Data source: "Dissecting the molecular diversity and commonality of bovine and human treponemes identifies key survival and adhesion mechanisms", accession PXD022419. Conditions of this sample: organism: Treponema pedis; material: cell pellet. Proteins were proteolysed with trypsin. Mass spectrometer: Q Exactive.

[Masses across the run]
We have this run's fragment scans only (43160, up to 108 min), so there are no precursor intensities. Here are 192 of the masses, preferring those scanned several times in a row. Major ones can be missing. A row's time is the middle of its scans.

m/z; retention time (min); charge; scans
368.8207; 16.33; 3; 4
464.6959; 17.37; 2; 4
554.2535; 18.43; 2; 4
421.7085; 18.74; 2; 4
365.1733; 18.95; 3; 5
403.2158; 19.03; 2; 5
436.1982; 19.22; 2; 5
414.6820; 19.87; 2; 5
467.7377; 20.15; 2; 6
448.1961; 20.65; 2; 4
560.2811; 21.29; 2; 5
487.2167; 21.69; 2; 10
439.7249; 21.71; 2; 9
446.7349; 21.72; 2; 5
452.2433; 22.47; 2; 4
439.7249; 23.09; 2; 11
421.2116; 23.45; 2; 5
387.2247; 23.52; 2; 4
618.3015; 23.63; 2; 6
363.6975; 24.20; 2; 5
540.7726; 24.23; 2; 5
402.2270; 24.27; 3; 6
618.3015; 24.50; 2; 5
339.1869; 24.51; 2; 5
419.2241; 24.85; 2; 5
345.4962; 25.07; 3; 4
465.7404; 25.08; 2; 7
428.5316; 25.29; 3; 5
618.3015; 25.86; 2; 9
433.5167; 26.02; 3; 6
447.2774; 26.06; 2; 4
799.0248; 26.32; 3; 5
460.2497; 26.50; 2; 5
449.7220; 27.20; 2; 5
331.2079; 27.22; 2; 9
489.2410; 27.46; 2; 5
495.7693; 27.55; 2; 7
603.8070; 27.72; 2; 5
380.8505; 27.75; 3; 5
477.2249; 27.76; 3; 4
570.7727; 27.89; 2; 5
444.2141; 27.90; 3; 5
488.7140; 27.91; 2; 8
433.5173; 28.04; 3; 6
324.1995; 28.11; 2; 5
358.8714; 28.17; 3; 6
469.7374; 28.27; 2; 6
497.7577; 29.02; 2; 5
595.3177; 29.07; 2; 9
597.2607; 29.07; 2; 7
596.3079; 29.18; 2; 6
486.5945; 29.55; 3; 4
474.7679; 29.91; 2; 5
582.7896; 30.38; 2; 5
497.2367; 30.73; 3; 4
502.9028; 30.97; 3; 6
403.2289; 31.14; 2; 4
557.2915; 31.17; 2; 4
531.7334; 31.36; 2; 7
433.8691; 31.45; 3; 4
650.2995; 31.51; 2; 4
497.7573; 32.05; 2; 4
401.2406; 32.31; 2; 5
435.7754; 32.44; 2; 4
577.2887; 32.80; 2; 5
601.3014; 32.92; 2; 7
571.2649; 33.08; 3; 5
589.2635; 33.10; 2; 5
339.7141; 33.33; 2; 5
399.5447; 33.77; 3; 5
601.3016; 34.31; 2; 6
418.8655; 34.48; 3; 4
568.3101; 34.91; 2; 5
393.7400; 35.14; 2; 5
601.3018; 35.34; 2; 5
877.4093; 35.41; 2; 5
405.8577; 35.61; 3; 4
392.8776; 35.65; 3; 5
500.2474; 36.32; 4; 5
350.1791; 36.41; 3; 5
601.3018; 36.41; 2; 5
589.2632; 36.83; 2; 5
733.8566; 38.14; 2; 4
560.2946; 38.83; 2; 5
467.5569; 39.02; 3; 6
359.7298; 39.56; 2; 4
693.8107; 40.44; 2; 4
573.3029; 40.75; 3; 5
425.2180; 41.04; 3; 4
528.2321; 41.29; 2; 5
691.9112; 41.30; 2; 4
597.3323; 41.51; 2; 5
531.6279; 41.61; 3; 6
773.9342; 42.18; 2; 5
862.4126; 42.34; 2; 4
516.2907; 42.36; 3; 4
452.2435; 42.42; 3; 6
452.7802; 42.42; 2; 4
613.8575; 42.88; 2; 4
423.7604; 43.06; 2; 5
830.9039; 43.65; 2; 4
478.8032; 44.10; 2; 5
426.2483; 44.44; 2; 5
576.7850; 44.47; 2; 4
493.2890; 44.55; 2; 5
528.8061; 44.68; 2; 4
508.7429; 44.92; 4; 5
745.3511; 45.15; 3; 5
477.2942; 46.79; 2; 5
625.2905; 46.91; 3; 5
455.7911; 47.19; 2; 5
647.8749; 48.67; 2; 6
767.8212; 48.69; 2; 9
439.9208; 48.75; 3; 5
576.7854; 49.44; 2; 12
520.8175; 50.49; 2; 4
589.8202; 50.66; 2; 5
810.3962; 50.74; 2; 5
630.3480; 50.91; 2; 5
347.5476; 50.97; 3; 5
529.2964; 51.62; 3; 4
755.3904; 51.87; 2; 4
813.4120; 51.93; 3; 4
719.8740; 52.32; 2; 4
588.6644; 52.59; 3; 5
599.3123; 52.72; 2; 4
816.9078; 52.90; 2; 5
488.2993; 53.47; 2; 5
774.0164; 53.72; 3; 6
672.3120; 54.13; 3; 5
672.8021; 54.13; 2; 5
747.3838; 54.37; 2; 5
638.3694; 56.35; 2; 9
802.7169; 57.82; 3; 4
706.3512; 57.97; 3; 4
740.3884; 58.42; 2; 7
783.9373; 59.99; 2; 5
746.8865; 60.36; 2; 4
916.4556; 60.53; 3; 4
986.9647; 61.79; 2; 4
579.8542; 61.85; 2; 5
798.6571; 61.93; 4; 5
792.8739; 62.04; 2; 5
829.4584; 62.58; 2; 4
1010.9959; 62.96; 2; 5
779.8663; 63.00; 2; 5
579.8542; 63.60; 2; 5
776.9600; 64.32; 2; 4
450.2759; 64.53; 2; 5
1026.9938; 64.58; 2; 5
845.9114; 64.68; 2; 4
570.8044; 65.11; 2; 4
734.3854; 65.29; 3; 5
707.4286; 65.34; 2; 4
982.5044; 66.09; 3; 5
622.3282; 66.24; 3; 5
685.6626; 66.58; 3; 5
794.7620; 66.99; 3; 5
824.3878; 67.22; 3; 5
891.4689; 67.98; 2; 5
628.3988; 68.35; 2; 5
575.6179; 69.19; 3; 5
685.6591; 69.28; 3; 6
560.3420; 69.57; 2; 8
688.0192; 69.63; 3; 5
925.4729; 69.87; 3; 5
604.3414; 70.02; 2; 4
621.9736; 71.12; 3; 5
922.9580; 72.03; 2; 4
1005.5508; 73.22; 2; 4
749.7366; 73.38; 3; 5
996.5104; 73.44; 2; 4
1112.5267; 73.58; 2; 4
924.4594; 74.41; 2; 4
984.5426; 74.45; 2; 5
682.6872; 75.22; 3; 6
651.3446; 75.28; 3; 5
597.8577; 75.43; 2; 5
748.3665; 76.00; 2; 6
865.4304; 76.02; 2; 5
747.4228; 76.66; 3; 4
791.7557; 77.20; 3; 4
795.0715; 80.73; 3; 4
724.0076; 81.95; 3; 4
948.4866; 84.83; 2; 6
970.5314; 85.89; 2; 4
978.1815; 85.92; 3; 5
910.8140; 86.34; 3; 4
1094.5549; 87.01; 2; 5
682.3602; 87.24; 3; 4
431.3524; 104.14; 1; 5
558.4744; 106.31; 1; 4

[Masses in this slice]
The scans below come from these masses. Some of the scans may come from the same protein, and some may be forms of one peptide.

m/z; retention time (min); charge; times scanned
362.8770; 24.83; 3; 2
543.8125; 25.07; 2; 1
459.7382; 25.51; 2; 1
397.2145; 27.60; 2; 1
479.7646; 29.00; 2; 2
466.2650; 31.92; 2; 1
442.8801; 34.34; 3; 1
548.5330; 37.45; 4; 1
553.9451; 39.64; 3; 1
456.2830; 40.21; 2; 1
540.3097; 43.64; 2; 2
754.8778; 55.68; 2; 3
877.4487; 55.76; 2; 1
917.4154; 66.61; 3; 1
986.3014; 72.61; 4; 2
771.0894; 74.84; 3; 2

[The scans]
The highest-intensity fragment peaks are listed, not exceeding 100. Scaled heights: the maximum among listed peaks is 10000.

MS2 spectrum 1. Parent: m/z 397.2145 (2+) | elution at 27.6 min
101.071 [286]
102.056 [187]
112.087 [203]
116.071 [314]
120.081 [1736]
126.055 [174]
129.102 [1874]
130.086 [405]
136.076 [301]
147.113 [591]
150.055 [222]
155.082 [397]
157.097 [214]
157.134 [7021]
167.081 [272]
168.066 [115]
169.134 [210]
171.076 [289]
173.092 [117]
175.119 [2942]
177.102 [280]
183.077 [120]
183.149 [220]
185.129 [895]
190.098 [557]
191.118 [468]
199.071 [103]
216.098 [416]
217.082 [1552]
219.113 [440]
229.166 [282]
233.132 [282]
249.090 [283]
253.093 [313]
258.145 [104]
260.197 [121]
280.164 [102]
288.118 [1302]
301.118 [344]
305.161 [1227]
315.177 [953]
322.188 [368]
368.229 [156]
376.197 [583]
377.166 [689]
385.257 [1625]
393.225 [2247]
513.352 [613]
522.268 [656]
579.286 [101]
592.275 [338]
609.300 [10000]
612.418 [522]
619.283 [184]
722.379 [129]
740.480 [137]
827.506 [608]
Peak assignments: 175.119 (y1+), 322.188 (y2+), 393.225 (y3+), 522.268 (y4+), 609.300 (y5+), 722.379 (y6+), 185.129 (b2+), 305.161 (y2-NH3+), 376.197 (y3-NH3+), 592.275 (y5-NH3+), 157.134 (a2+), 191.118 (internal AF-CO), 199.071 (internal SE-H2O), 217.082 (internal SE), 219.113 (internal AF), 288.118 (internal SEA), 102.056 (Imm-E), 112.087 (Imm-R-NH3), 120.081 (Imm-F)
Top hit: AISEAFR
Estimated confidence: 99%
Source protein: Ion-translocating oxidoreductase complex subunit C (nqrA, S6A3L1, Treponema pedis)
Another precursor seems to contribute: TM[+15.9949]ISQVKPIR, charge 3, m/z 396.90; its peaks: 249.090 (b2+), 385.257 (y3+), 513.352 (y4+), 612.418 (y5+), 740.480 (y6+), 827.506 (y7+)

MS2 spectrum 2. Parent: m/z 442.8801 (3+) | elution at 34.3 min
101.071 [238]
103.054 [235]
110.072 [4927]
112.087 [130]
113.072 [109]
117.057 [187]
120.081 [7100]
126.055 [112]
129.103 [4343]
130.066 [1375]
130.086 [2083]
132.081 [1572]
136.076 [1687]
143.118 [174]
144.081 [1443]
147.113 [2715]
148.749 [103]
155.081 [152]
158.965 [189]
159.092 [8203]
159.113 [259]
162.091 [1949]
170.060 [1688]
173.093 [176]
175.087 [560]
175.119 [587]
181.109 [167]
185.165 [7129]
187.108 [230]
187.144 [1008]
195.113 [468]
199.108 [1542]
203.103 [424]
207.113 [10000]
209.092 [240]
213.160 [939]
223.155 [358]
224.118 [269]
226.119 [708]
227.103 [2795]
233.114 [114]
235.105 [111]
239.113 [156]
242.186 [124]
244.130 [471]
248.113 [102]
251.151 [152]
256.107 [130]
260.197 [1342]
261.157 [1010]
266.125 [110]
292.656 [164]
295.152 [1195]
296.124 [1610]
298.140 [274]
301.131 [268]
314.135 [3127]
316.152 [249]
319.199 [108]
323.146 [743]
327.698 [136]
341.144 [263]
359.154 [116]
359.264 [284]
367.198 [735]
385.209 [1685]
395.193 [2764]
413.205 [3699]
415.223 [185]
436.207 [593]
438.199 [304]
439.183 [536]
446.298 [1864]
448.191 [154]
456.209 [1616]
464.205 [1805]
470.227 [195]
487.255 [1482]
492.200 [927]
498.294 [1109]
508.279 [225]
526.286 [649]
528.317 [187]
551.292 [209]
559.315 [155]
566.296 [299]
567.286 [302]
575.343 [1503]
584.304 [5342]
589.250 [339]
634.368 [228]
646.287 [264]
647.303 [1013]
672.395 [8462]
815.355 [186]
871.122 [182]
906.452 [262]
Peak assignments: 147.113 (y1+), 261.157 (y2+), 487.255 (y4+), 244.130 (y4++), 584.304 (y5+), 292.656 (y5++), 906.452 (y9+), 235.105 (b2+), 129.103 (y1-H2O+), 130.086 (y1-NH3+), 470.227 (y4-NH3+), 566.296 (y5-H2O+), 207.113 (a2+), 266.125 (internal GAH), 301.131 (internal WGG), 323.146 (internal GGAH), 341.144 (internal PEN), 438.199 (internal PPEN), 110.072 (Imm-H), 120.081 (Imm-F), 159.092 (Imm-W)
Top hit: SFWGGAHPPENK
Estimated confidence: 99%
Source protein: Ion-translocating oxidoreductase complex subunit C (nqrA, S6A3L1, Treponema pedis)
Another precursor seems to contribute: VLPESVIK, charge 2, m/z 442.78; its peaks: 213.160 (b2+), 260.197 (y2+), 359.264 (y3+), 446.298 (y4+), 526.286 (b5+), 575.343 (y5+), 672.395 (y6+)

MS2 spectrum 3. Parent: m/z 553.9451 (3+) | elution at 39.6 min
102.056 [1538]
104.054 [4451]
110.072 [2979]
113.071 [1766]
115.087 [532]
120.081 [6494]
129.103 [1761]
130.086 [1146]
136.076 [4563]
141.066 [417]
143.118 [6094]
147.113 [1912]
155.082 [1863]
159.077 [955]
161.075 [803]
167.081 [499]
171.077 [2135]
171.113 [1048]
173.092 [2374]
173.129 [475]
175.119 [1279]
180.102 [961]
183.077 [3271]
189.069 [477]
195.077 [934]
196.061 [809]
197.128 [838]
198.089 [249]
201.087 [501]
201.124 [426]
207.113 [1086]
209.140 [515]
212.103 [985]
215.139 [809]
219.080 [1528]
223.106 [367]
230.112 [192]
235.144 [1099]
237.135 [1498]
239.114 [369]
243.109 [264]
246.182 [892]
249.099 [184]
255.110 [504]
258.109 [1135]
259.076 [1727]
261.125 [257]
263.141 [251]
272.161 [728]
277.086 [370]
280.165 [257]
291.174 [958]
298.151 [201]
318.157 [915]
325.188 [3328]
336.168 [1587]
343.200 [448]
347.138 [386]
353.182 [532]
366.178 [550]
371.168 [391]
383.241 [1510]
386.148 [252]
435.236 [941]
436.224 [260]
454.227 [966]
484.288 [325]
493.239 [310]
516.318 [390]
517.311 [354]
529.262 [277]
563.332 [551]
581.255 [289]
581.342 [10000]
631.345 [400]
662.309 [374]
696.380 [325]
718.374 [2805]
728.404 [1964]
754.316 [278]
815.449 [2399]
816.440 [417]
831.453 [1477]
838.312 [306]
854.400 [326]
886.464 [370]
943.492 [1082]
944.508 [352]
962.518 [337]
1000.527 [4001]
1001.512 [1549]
Peak assignments: 147.113 (y1+), 246.182 (y2+), 383.241 (y3+), 484.288 (y4+), 581.342 (y5+), 291.174 (y5++), 728.404 (y6+), 815.449 (y7+), 943.492 (y9+), 1000.527 (y10+), 201.087 (b2+), 258.109 (b3+), 529.262 (b6+), 129.103 (y1-H2O+), 130.086 (y1-NH3+), 563.332 (y5-H2O+), 435.236 (y8-NH3++), 183.077 (b2-H2O+), 353.182 (b4-H2O+), 454.227 (b5-H2O+), 102.056 (a1+), 173.092 (a2+), 230.112 (a3+), 141.066 (internal TG-H2O), 143.118 (internal GI-CO), 159.077 (internal TG), 161.075 (internal GM-CO), 171.113 (internal GI), 189.069 (internal GM), 197.128 (internal IT-H2O), 209.140 (internal HV-CO), 215.139 (internal IT), 237.135 (internal HV), 239.114 (internal TH), 272.161 (internal GIT), 318.157 (internal PTH-H2O), 336.168 (internal PTH), 343.200 (internal AGIT), 347.138 (internal TGMG), 104.054 (Imm-M), 110.072 (Imm-H), 120.081 (Imm-F)
Top hit: EAGITGMGGASFPTHVK
Estimated confidence: 99%
Source protein: Ion-translocating oxidoreductase complex subunit C (nqrA, S6A3L1, Treponema pedis)
Another precursor seems to contribute: EM[+15.9949]ISDELVR, charge 2, m/z 554.27; its peaks: 175.119 (y1+), 277.086 (b2+), 516.318 (y4+), 631.345 (y5+), 718.374 (y6+), 831.453 (y7+)

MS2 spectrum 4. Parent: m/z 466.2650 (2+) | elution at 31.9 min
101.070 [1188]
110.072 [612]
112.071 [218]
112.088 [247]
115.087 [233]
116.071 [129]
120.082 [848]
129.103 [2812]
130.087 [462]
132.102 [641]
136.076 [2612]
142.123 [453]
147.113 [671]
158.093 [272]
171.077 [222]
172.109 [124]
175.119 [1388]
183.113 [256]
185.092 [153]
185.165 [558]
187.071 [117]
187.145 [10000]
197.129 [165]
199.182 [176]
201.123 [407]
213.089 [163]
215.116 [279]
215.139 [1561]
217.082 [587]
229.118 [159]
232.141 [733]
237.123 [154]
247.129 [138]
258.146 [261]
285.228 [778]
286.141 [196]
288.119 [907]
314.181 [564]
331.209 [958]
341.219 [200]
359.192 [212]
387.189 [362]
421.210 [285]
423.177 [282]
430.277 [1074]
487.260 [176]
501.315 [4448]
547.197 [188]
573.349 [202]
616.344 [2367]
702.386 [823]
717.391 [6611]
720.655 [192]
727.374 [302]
Peak assignments: 175.119 (y1+), 232.141 (y2+), 331.209 (y3+), 430.277 (y4+), 501.315 (y5+), 616.344 (y6+), 717.391 (y7+), 215.139 (b2+), 158.093 (y1-NH3+), 215.116 (y2-NH3+), 314.181 (y3-NH3+), 197.129 (b2-H2O+), 187.145 (a2+), 187.071 (internal DA), 217.082 (internal TD), 286.141 (internal DAV), 288.119 (internal TDA), 387.189 (internal TDAV), 112.088 (Imm-R-NH3)
Top hit: TLTDAVVGR
Estimated confidence: 99%
Source protein: Ion-translocating oxidoreductase complex subunit C (nqrA, S6A3L1, Treponema pedis)

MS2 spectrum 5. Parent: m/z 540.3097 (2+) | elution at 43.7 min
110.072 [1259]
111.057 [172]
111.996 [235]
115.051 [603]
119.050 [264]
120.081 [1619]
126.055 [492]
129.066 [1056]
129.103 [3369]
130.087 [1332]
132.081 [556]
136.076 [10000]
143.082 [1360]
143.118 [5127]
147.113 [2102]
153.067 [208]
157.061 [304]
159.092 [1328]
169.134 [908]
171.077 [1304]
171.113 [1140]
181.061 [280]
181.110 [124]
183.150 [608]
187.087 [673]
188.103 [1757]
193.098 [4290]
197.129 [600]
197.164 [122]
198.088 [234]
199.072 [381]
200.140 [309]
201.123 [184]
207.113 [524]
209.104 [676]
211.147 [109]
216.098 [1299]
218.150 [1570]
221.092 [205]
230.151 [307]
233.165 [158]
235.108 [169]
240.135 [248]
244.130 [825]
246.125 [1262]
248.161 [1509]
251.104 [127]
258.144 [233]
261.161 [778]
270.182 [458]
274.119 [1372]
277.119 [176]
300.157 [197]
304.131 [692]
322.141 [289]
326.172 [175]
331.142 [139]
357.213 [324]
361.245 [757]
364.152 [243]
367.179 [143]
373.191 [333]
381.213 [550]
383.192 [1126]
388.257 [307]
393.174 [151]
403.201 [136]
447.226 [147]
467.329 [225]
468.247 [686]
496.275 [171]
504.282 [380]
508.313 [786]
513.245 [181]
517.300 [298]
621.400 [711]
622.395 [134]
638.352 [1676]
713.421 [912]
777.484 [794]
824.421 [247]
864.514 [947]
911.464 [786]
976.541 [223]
Peak assignments: 147.113 (y1+), 248.161 (y2+), 361.245 (y3+), 508.313 (y4+), 621.400 (y5+), 777.484 (y7+), 864.514 (y8+), 216.098 (b2+), 129.103 (y1-H2O+), 130.087 (y1-NH3+), 230.151 (y2-H2O+), 198.088 (b2-H2O+), 199.072 (b2-NH3+), 188.103 (a2+), 244.130 (internal SGV), 270.182 (internal GVL), 357.213 (internal SGVL), 120.081 (Imm-F)
Top hit: NTSGVLFLTK
Estimated confidence: 99%
Source protein: Ion-translocating oxidoreductase complex subunit C (nqrA, S6A3L1, Treponema pedis)

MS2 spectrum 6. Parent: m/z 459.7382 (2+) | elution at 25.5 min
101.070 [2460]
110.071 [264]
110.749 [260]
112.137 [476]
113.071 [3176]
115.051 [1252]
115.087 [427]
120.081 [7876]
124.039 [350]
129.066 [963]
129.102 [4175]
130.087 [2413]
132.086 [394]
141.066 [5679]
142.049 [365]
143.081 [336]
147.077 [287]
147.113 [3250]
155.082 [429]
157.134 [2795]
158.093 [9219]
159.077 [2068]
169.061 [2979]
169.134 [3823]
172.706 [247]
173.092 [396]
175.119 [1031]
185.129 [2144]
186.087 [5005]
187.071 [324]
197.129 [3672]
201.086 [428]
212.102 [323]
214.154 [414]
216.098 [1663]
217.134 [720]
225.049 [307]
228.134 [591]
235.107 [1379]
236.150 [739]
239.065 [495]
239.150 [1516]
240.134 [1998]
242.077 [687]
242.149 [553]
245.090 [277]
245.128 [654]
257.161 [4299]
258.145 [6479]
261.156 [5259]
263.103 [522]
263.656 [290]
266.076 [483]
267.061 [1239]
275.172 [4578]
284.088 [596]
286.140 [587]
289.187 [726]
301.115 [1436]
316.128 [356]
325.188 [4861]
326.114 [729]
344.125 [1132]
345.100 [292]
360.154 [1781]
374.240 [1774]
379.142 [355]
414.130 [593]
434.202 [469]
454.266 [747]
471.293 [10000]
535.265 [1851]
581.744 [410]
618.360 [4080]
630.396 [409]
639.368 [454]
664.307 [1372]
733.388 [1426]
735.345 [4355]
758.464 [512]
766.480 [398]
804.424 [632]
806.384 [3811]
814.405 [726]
Peak assignments: 147.113 (y1+), 275.172 (y2+), 374.240 (y3+), 471.293 (y4+), 236.150 (y4++), 618.360 (y5+), 733.388 (y6+), 804.424 (y7+), 186.087 (b2+), 301.115 (b3+), 129.102 (y1-H2O+), 130.087 (y1-NH3+), 257.161 (y2-H2O+), 258.145 (y2-NH3+), 454.266 (y4-NH3+), 169.061 (b2-NH3+), 284.088 (b3-NH3+), 158.093 (a2+), 159.077 (internal AD-CO), 169.134 (internal PV-CO), 187.071 (internal AD), 197.129 (internal PV), 217.134 (internal FP-CO), 228.134 (internal VQ), 235.107 (internal DF-CO), 245.128 (internal FP), 263.103 (internal DF), 325.188 (internal PVQ), 360.154 (internal DFP), 101.070 (Imm-Q), 120.081 (Imm-F)
Top hit: NADFPVQK
Estimated confidence: 99%
Source protein: Ion-translocating oxidoreductase complex subunit C (nqrA, S6A3L1, Treponema pedis)
Another precursor seems to contribute: IAAELC[+57.0215]SR, charge 2, m/z 460.24; its peaks: 175.119 (y1+), 185.129 (b2+), 535.265 (y4+), 664.307 (y5+), 735.345 (y6+), 806.384 (y7+)

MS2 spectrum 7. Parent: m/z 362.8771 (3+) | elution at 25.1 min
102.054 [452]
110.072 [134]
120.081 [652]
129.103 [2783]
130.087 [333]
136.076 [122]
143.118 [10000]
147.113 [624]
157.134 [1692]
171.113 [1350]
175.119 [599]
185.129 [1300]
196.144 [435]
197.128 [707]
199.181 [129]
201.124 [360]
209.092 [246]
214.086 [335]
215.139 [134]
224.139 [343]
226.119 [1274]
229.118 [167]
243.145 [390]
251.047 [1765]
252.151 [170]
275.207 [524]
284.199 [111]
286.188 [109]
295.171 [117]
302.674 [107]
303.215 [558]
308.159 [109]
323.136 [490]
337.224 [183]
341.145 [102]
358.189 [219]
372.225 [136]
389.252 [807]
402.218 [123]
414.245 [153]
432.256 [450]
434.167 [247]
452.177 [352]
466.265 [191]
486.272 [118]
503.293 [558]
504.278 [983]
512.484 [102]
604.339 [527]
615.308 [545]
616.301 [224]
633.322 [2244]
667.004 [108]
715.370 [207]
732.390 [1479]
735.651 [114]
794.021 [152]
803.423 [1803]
Peak assignments: 147.113 (y1+), 275.207 (y2+), 389.252 (y3+), 504.278 (y4+), 633.322 (y5+), 732.390 (y6+), 803.423 (y7+), 402.218 (y7++), 171.113 (b2+), 284.199 (b3+), 129.103 (y1-H2O+), 130.087 (y1-NH3+), 372.225 (y3-NH3+), 486.272 (y4-H2O+), 615.308 (y5-H2O+), 616.301 (y5-NH3+), 308.159 (y5-H2O++), 715.370 (y6-NH3+), 358.189 (y6-NH3++), 337.224 (b4-H2O+), 143.118 (a2+), 157.134 (internal IA-CO), 185.129 (internal IA), 201.124 (internal VE-CO), 229.118 (internal VE), 243.145 (internal NK), 102.054 (Imm-E)
Top hit: GIIAVEDNKK
Estimated confidence: 99%
Source protein: Ion-translocating oxidoreductase complex subunit C (nqrA, S6A3L1, Treponema pedis)

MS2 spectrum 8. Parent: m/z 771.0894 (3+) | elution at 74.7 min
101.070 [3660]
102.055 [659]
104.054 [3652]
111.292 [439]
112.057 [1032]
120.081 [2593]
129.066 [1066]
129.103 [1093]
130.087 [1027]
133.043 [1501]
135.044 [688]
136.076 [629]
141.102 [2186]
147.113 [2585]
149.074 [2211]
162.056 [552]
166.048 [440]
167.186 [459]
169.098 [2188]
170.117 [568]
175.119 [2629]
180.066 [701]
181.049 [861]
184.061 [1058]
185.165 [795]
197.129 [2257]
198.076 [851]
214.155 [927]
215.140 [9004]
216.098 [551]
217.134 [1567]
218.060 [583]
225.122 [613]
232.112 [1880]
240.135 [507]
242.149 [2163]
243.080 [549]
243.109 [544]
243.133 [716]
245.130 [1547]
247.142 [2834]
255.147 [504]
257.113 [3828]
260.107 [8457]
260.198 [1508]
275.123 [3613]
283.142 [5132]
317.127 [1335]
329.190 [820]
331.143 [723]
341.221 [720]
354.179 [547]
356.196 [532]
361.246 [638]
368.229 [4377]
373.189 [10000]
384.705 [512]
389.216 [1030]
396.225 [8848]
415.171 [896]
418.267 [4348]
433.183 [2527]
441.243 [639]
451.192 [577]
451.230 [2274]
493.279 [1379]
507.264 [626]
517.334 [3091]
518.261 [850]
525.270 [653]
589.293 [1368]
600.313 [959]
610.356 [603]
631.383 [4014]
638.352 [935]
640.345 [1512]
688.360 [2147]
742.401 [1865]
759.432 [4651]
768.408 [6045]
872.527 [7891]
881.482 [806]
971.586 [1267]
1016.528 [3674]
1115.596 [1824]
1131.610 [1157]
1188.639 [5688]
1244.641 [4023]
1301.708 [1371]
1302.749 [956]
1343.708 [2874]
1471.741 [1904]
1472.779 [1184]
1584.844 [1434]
Peak assignments: 147.113 (y1+), 260.198 (y2+), 361.246 (y3+), 418.267 (y4+), 517.334 (y5+), 631.383 (y6+), 759.432 (y7+), 872.527 (y8+), 971.586 (y9+), 1131.610 (y10+), 1188.639 (y11+), 1301.708 (y12+), 243.133 (b2+), 525.270 (b6+), 638.352 (b7+), 129.103 (y1-H2O+), 130.087 (y1-NH3+), 742.401 (y7-NH3+), 225.122 (b2-H2O+), 507.264 (b6-H2O+), 102.055 (a1+), 215.140 (a2+), 610.356 (a7+), 283.142 (internal PAGG), 317.127 (internal GC[+57.0215]V), 331.143 (internal IGC[+57.0215]), 341.221 (internal VIQ), 356.196 (internal IQN), 373.189 (internal PFQ), 389.216 (internal FQI), 396.225 (internal PAGGL), 493.279 (internal PAGGLP), 101.070 (Imm-Q), 120.081 (Imm-F), 133.043 (Imm-C(cam))
Top hit: EIPAGGLPFQIGC[+57.0215]VIQNVGTLK
Estimated confidence: 99%
Source protein: Ion-translocating oxidoreductase complex subunit C (nqrA, S6A3L1, Treponema pedis)

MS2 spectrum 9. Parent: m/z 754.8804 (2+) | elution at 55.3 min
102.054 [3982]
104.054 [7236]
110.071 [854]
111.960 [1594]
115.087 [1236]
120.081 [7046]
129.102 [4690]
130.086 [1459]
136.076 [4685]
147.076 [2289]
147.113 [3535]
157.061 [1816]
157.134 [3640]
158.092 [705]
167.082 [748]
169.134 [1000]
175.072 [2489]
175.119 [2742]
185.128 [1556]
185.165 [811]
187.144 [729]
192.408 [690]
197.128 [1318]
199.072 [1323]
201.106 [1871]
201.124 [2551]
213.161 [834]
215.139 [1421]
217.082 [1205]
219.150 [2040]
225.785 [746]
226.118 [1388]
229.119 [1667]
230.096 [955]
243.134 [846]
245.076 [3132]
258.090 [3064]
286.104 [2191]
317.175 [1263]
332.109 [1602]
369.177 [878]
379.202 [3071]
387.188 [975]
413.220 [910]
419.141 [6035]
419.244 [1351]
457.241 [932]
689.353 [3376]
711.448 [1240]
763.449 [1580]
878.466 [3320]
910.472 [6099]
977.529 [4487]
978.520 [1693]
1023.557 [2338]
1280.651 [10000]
Peak assignments: 147.113 (y1+), 379.202 (y3+), 763.449 (y7+), 878.466 (y8+), 977.529 (y9+), 175.072 (b2+), 419.141 (b4+), 129.102 (y1-H2O+), 130.086 (y1-NH3+), 157.061 (b2-H2O+), 286.104 (b3-H2O+), 147.076 (a2+), 332.109 (internal SED), 387.188 (internal DGLT), 102.054 (Imm-E), 104.054 (Imm-M)
Top hit: SSEDIVDGLTITMK
Estimated confidence: 99%
Source protein: Ion-translocating oxidoreductase complex subunit C (nqrA, S6A3L1, Treponema pedis)

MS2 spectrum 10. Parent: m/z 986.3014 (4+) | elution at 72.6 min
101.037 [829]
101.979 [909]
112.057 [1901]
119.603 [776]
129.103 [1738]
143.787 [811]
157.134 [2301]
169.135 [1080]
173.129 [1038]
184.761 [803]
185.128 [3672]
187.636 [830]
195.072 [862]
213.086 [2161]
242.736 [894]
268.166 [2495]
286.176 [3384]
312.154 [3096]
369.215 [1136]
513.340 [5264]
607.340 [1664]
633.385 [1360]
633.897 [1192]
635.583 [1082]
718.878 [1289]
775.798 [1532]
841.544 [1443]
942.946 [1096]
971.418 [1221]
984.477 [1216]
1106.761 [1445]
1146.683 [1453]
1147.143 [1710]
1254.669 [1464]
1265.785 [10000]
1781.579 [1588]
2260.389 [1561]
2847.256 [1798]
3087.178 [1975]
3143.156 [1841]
Peak assignments: 513.340 (y5+), 841.544 (y8+), 1265.785 (y12+), 185.128 (b2+), 286.176 (b3+), 129.103 (y1-H2O+), 268.166 (b3-H2O+), 157.134 (a2+), 213.086 (internal PD), 312.154 (internal PDV), 369.215 (internal PIGT)
Top hit: ALTLGGGAC[+57.0215]EKPVNVIAPIGTC[+57.0215]VGDLIPDVISLKPGVLK
Estimated confidence: 60%
Source protein: Ion-translocating oxidoreductase complex subunit C (nqrA, S6A3L1, Treponema pedis), if the peptide is right

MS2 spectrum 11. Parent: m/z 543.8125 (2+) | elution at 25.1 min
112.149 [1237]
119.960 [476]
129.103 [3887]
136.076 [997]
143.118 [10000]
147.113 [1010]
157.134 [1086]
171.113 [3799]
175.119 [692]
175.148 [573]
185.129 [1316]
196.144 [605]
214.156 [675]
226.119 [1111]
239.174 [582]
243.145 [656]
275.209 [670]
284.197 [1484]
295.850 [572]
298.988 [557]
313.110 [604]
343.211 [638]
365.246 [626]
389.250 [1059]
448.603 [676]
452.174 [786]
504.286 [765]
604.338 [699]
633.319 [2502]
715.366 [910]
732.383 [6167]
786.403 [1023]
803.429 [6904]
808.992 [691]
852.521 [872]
The same neutral mass as scan 7, at another charge and at about the same time. The peaks in common include that scan's b3+, y1+, y2+, y3+, y4+, y5+, y6+ and y7+.
Peak assignments: 147.113 (y1+), 275.209 (y2+), 389.250 (y3+), 504.286 (y4+), 633.319 (y5+), 732.383 (y6+), 803.429 (y7+), 171.113 (b2+), 284.197 (b3+), 129.103 (y1-H2O+), 715.366 (y6-NH3+), 786.403 (y7-NH3+), 143.118 (a2+), 157.134 (internal IA-CO), 185.129 (internal IA), 243.145 (internal NK)
Top hit: GIIAVEDNKK
Estimated confidence: 99%
Source protein: Ion-translocating oxidoreductase complex subunit C (nqrA, S6A3L1, Treponema pedis)

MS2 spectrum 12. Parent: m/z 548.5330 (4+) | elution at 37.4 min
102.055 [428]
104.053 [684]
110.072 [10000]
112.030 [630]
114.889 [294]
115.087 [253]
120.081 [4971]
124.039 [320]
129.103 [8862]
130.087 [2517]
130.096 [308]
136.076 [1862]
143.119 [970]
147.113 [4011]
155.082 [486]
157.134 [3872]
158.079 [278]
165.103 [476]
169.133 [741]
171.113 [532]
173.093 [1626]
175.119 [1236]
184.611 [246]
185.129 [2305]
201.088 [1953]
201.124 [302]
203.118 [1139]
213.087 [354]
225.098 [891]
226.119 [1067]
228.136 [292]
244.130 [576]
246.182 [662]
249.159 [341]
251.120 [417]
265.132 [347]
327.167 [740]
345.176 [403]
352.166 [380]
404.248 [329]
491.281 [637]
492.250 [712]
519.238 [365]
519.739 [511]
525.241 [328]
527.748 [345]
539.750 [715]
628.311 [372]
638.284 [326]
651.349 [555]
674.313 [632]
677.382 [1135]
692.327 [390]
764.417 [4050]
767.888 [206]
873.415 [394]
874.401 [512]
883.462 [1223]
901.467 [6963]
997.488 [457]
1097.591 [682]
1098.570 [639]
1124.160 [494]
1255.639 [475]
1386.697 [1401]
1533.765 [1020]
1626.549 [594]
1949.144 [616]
Peak assignments: 147.113 (y1+), 246.182 (y2+), 404.248 (y4+), 491.281 (y5+), 677.382 (y7+), 764.417 (y8+), 901.467 (y9+), 1097.591 (y11+), 1255.639 (y13+), 1386.697 (y14+), 1533.765 (y15+), 185.129 (b2+), 129.103 (y1-H2O+), 130.087 (y1-NH3+), 883.462 (y9-H2O+), 157.134 (a2+), 173.093 (internal AE-CO), 201.088 (internal AE), 201.124 (internal TV), 225.098 (internal HS), 244.130 (internal DK), 327.167 (internal TDK-H2O), 345.176 (internal TDK), 102.055 (Imm-E), 104.053 (Imm-M), 110.072 (Imm-H), 120.081 (Imm-F)
Top hit: IAETDKFMSAPVHSSVSGTVK
Estimated confidence: 99%
Source protein: Ion-translocating oxidoreductase complex subunit C (nqrA, S6A3L1, Treponema pedis)

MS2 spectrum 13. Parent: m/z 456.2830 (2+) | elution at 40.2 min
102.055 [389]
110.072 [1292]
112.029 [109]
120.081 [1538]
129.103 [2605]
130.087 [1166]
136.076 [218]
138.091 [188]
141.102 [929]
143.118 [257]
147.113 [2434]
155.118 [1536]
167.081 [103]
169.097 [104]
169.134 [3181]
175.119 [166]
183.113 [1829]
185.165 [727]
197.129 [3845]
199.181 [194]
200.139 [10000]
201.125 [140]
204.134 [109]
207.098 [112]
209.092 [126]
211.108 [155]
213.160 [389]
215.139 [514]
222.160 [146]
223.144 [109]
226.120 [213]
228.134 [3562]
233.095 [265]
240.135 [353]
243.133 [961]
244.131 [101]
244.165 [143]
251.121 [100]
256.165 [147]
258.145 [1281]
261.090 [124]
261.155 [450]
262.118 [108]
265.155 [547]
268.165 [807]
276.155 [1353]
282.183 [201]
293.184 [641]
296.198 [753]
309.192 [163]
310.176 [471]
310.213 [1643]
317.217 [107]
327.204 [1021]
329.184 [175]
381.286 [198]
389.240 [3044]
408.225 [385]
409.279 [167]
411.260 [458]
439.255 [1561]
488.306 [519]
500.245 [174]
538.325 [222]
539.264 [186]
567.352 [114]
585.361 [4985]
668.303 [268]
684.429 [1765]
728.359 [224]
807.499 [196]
Peak assignments: 147.113 (y1+), 276.155 (y2+), 389.240 (y3+), 488.306 (y4+), 585.361 (y5+), 293.184 (y5++), 684.429 (y6+), 228.134 (b2+), 327.204 (b3+), 129.103 (y1-H2O+), 130.087 (y1-NH3+), 258.145 (y2-H2O+), 567.352 (y5-H2O+), 211.108 (b2-NH3+), 309.192 (b3-H2O+), 310.176 (b3-NH3+), 200.139 (a2+), 169.134 (internal VP-CO), 185.165 (internal LV-CO), 197.129 (internal VP), 213.160 (internal LV), 215.139 (internal LE-CO), 243.133 (internal LE), 296.198 (internal VPV), 310.213 (internal LVP), 409.279 (internal LVPV), 439.255 (internal PVLE), 102.055 (Imm-E)
Top hit: NLVPVLEK
Estimated confidence: 99%
Source protein: Ion-translocating oxidoreductase complex subunit C (nqrA, S6A3L1, Treponema pedis)

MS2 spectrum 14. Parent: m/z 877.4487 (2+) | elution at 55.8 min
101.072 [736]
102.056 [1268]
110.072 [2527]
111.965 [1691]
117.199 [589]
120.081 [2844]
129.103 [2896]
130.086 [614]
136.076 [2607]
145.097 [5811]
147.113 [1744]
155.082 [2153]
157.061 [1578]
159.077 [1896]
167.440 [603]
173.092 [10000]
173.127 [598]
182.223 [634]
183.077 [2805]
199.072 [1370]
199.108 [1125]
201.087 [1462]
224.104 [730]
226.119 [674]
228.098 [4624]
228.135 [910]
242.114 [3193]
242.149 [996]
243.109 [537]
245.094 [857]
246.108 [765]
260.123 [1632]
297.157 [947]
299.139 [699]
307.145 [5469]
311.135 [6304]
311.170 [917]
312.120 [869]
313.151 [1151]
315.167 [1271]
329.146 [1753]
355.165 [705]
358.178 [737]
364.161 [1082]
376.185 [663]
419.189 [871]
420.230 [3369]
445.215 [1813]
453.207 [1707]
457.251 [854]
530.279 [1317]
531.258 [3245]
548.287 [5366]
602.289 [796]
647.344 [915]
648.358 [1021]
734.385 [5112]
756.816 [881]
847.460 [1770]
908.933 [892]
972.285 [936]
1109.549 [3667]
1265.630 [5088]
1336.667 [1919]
Peak assignments: 147.113 (y1+), 307.145 (y2+), 420.230 (y3+), 548.287 (y4+), 647.344 (y5+), 734.385 (y6+), 847.460 (y7+), 1109.549 (y9+), 1336.667 (y12+), 173.092 (b2+), 260.123 (b3+), 129.103 (y1-H2O+), 130.086 (y1-NH3+), 531.258 (y4-NH3+), 155.082 (b2-H2O+), 242.114 (b3-H2O+), 329.146 (b4-H2O+), 145.097 (a2+), 159.077 (internal AS), 228.098 (internal ASS-H2O), 228.135 (internal VQ), 242.149 (internal QL), 246.108 (internal ASS), 297.157 (internal SVQ-H2O), 315.167 (internal SVQ), 376.185 (internal FDI), 419.189 (internal GVFD), 101.072 (Imm-Q), 120.081 (Imm-F)
Top hit: TASSAAGVFDISVQLC[+57.0215]K
Estimated confidence: 99%
Source protein: Ion-translocating oxidoreductase complex subunit C (nqrA, S6A3L1, Treponema pedis)

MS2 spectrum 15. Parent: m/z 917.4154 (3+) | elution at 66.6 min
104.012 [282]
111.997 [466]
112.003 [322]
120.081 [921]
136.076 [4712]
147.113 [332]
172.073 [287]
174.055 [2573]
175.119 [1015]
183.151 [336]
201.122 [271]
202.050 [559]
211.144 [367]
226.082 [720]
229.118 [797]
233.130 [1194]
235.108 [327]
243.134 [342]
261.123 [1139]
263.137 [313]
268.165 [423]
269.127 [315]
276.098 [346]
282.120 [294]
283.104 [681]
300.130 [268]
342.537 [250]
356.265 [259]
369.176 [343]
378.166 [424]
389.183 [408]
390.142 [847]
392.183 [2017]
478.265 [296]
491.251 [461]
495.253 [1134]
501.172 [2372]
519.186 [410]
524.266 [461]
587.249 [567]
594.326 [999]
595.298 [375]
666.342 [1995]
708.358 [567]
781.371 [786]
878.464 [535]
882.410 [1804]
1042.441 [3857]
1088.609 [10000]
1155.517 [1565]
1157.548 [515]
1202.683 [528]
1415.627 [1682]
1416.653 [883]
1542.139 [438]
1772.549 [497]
Peak assignments: 175.119 (y1+), 524.266 (y4+), 595.298 (y5+), 666.342 (y6+), 781.371 (y7+), 882.410 (y8+), 1042.441 (y9+), 1155.517 (y10+), 1415.627 (y12+), 229.118 (b2+), 392.183 (b3+), 491.251 (b4+), 201.122 (a2+), 378.166 (internal DYV), 120.081 (Imm-F), 136.076 (Imm-Y)
Top hit: IDYVIANGAEC[+57.0215]EPYLC[+57.0215]TDAAAMFR
Estimated confidence: 99%
Source protein: Ion-translocating oxidoreductase complex subunit C (nqrA, S6A3L1, Treponema pedis)

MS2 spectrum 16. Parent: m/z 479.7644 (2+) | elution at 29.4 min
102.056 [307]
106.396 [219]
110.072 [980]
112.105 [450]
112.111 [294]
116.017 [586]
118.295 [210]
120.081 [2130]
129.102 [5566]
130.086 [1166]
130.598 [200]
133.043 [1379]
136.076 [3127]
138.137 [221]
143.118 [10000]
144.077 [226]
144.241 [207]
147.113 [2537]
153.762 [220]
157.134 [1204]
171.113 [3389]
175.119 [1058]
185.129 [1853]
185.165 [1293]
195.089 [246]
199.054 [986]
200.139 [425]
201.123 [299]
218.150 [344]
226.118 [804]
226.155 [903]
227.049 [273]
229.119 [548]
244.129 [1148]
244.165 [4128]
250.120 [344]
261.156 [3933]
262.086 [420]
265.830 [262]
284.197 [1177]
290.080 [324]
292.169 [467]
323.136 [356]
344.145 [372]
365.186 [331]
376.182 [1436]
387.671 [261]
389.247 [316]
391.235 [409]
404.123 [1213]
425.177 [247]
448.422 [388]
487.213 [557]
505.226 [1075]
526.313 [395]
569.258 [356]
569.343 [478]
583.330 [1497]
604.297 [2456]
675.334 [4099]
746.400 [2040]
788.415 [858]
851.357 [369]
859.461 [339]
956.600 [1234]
Relative to scan 7, the neutral mass is about 128.10 Da lighter. Shared peaks include scan 7's b2+, b3+ and y1+. Shifted by that mass: that scan's y3+ to 261.156 (y2+ here), y4+ to 376.182 (y3+ here), y5+ to 505.226 (y4+ here), y6+ to 604.297 (y5+ here), y7+ to 675.334 (y6+ here).
Peak assignments: 147.113 (y1+), 261.156 (y2+), 376.182 (y3+), 505.226 (y4+), 604.297 (y5+), 675.334 (y6+), 788.415 (y7+), 171.113 (b2+), 284.197 (b3+), 129.102 (y1-H2O+), 130.086 (y1-NH3+), 244.129 (y2-NH3+), 487.213 (y4-H2O+), 143.118 (a2+), 157.134 (internal IA-CO), 185.129 (internal IA), 201.123 (internal VE-CO), 229.119 (internal VE), 344.145 (internal VED), 102.056 (Imm-E)
Top hit: GIIAVEDNK
Estimated confidence: 99%
Source protein: Ion-translocating oxidoreductase complex subunit C (nqrA, S6A3L1, Treponema pedis)

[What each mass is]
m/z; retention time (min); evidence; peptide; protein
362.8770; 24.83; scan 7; GIIAVEDNKK; nqrA
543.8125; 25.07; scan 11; GIIAVEDNKK; nqrA
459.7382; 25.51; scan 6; NADFPVQK; nqrA
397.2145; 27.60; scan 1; AISEAFR; nqrA
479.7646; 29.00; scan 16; GIIAVEDNK; nqrA
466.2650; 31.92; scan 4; TLTDAVVGR; nqrA
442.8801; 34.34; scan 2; SFWGGAHPPENK; nqrA
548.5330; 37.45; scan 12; IAETDKFMSAPVHSSVSGTVK; nqrA
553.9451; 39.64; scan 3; EAGITGMGGASFPTHVK; nqrA
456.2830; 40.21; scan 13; NLVPVLEK; nqrA
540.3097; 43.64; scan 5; NTSGVLFLTK; nqrA
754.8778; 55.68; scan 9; SSEDIVDGLTITMK; nqrA
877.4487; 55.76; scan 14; TASSAAGVFDISVQLC[+57.0215]K; nqrA
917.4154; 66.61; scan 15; IDYVIANGAEC[+57.0215]EPYLC[+57.0215]TDAAAMFR; nqrA
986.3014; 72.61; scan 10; ALTLGGGAC[+57.0215]EKPVNVIAPIGTC[+57.0215]VGDLIPDVISLKPGVLK (uncertain); nqrA, if the peptide is right
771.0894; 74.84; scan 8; EIPAGGLPFQIGC[+57.0215]VIQNVGTLK; nqrA

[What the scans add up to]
- Scans 1, 2, 3, 4, 5, 6, 7, 8, 9, 11, 12, 13, 14, 15 and 16: 14 peptides of Ion-translocating oxidoreductase complex subunit C (nqrA, S6A3L1, Treponema pedis). These scans cover residues 5-16, 61-81, 129-145, 154-191, 198-215, 222-238, 248-285 and 346-363 of its 484 residues. Scan 10 may belong here too.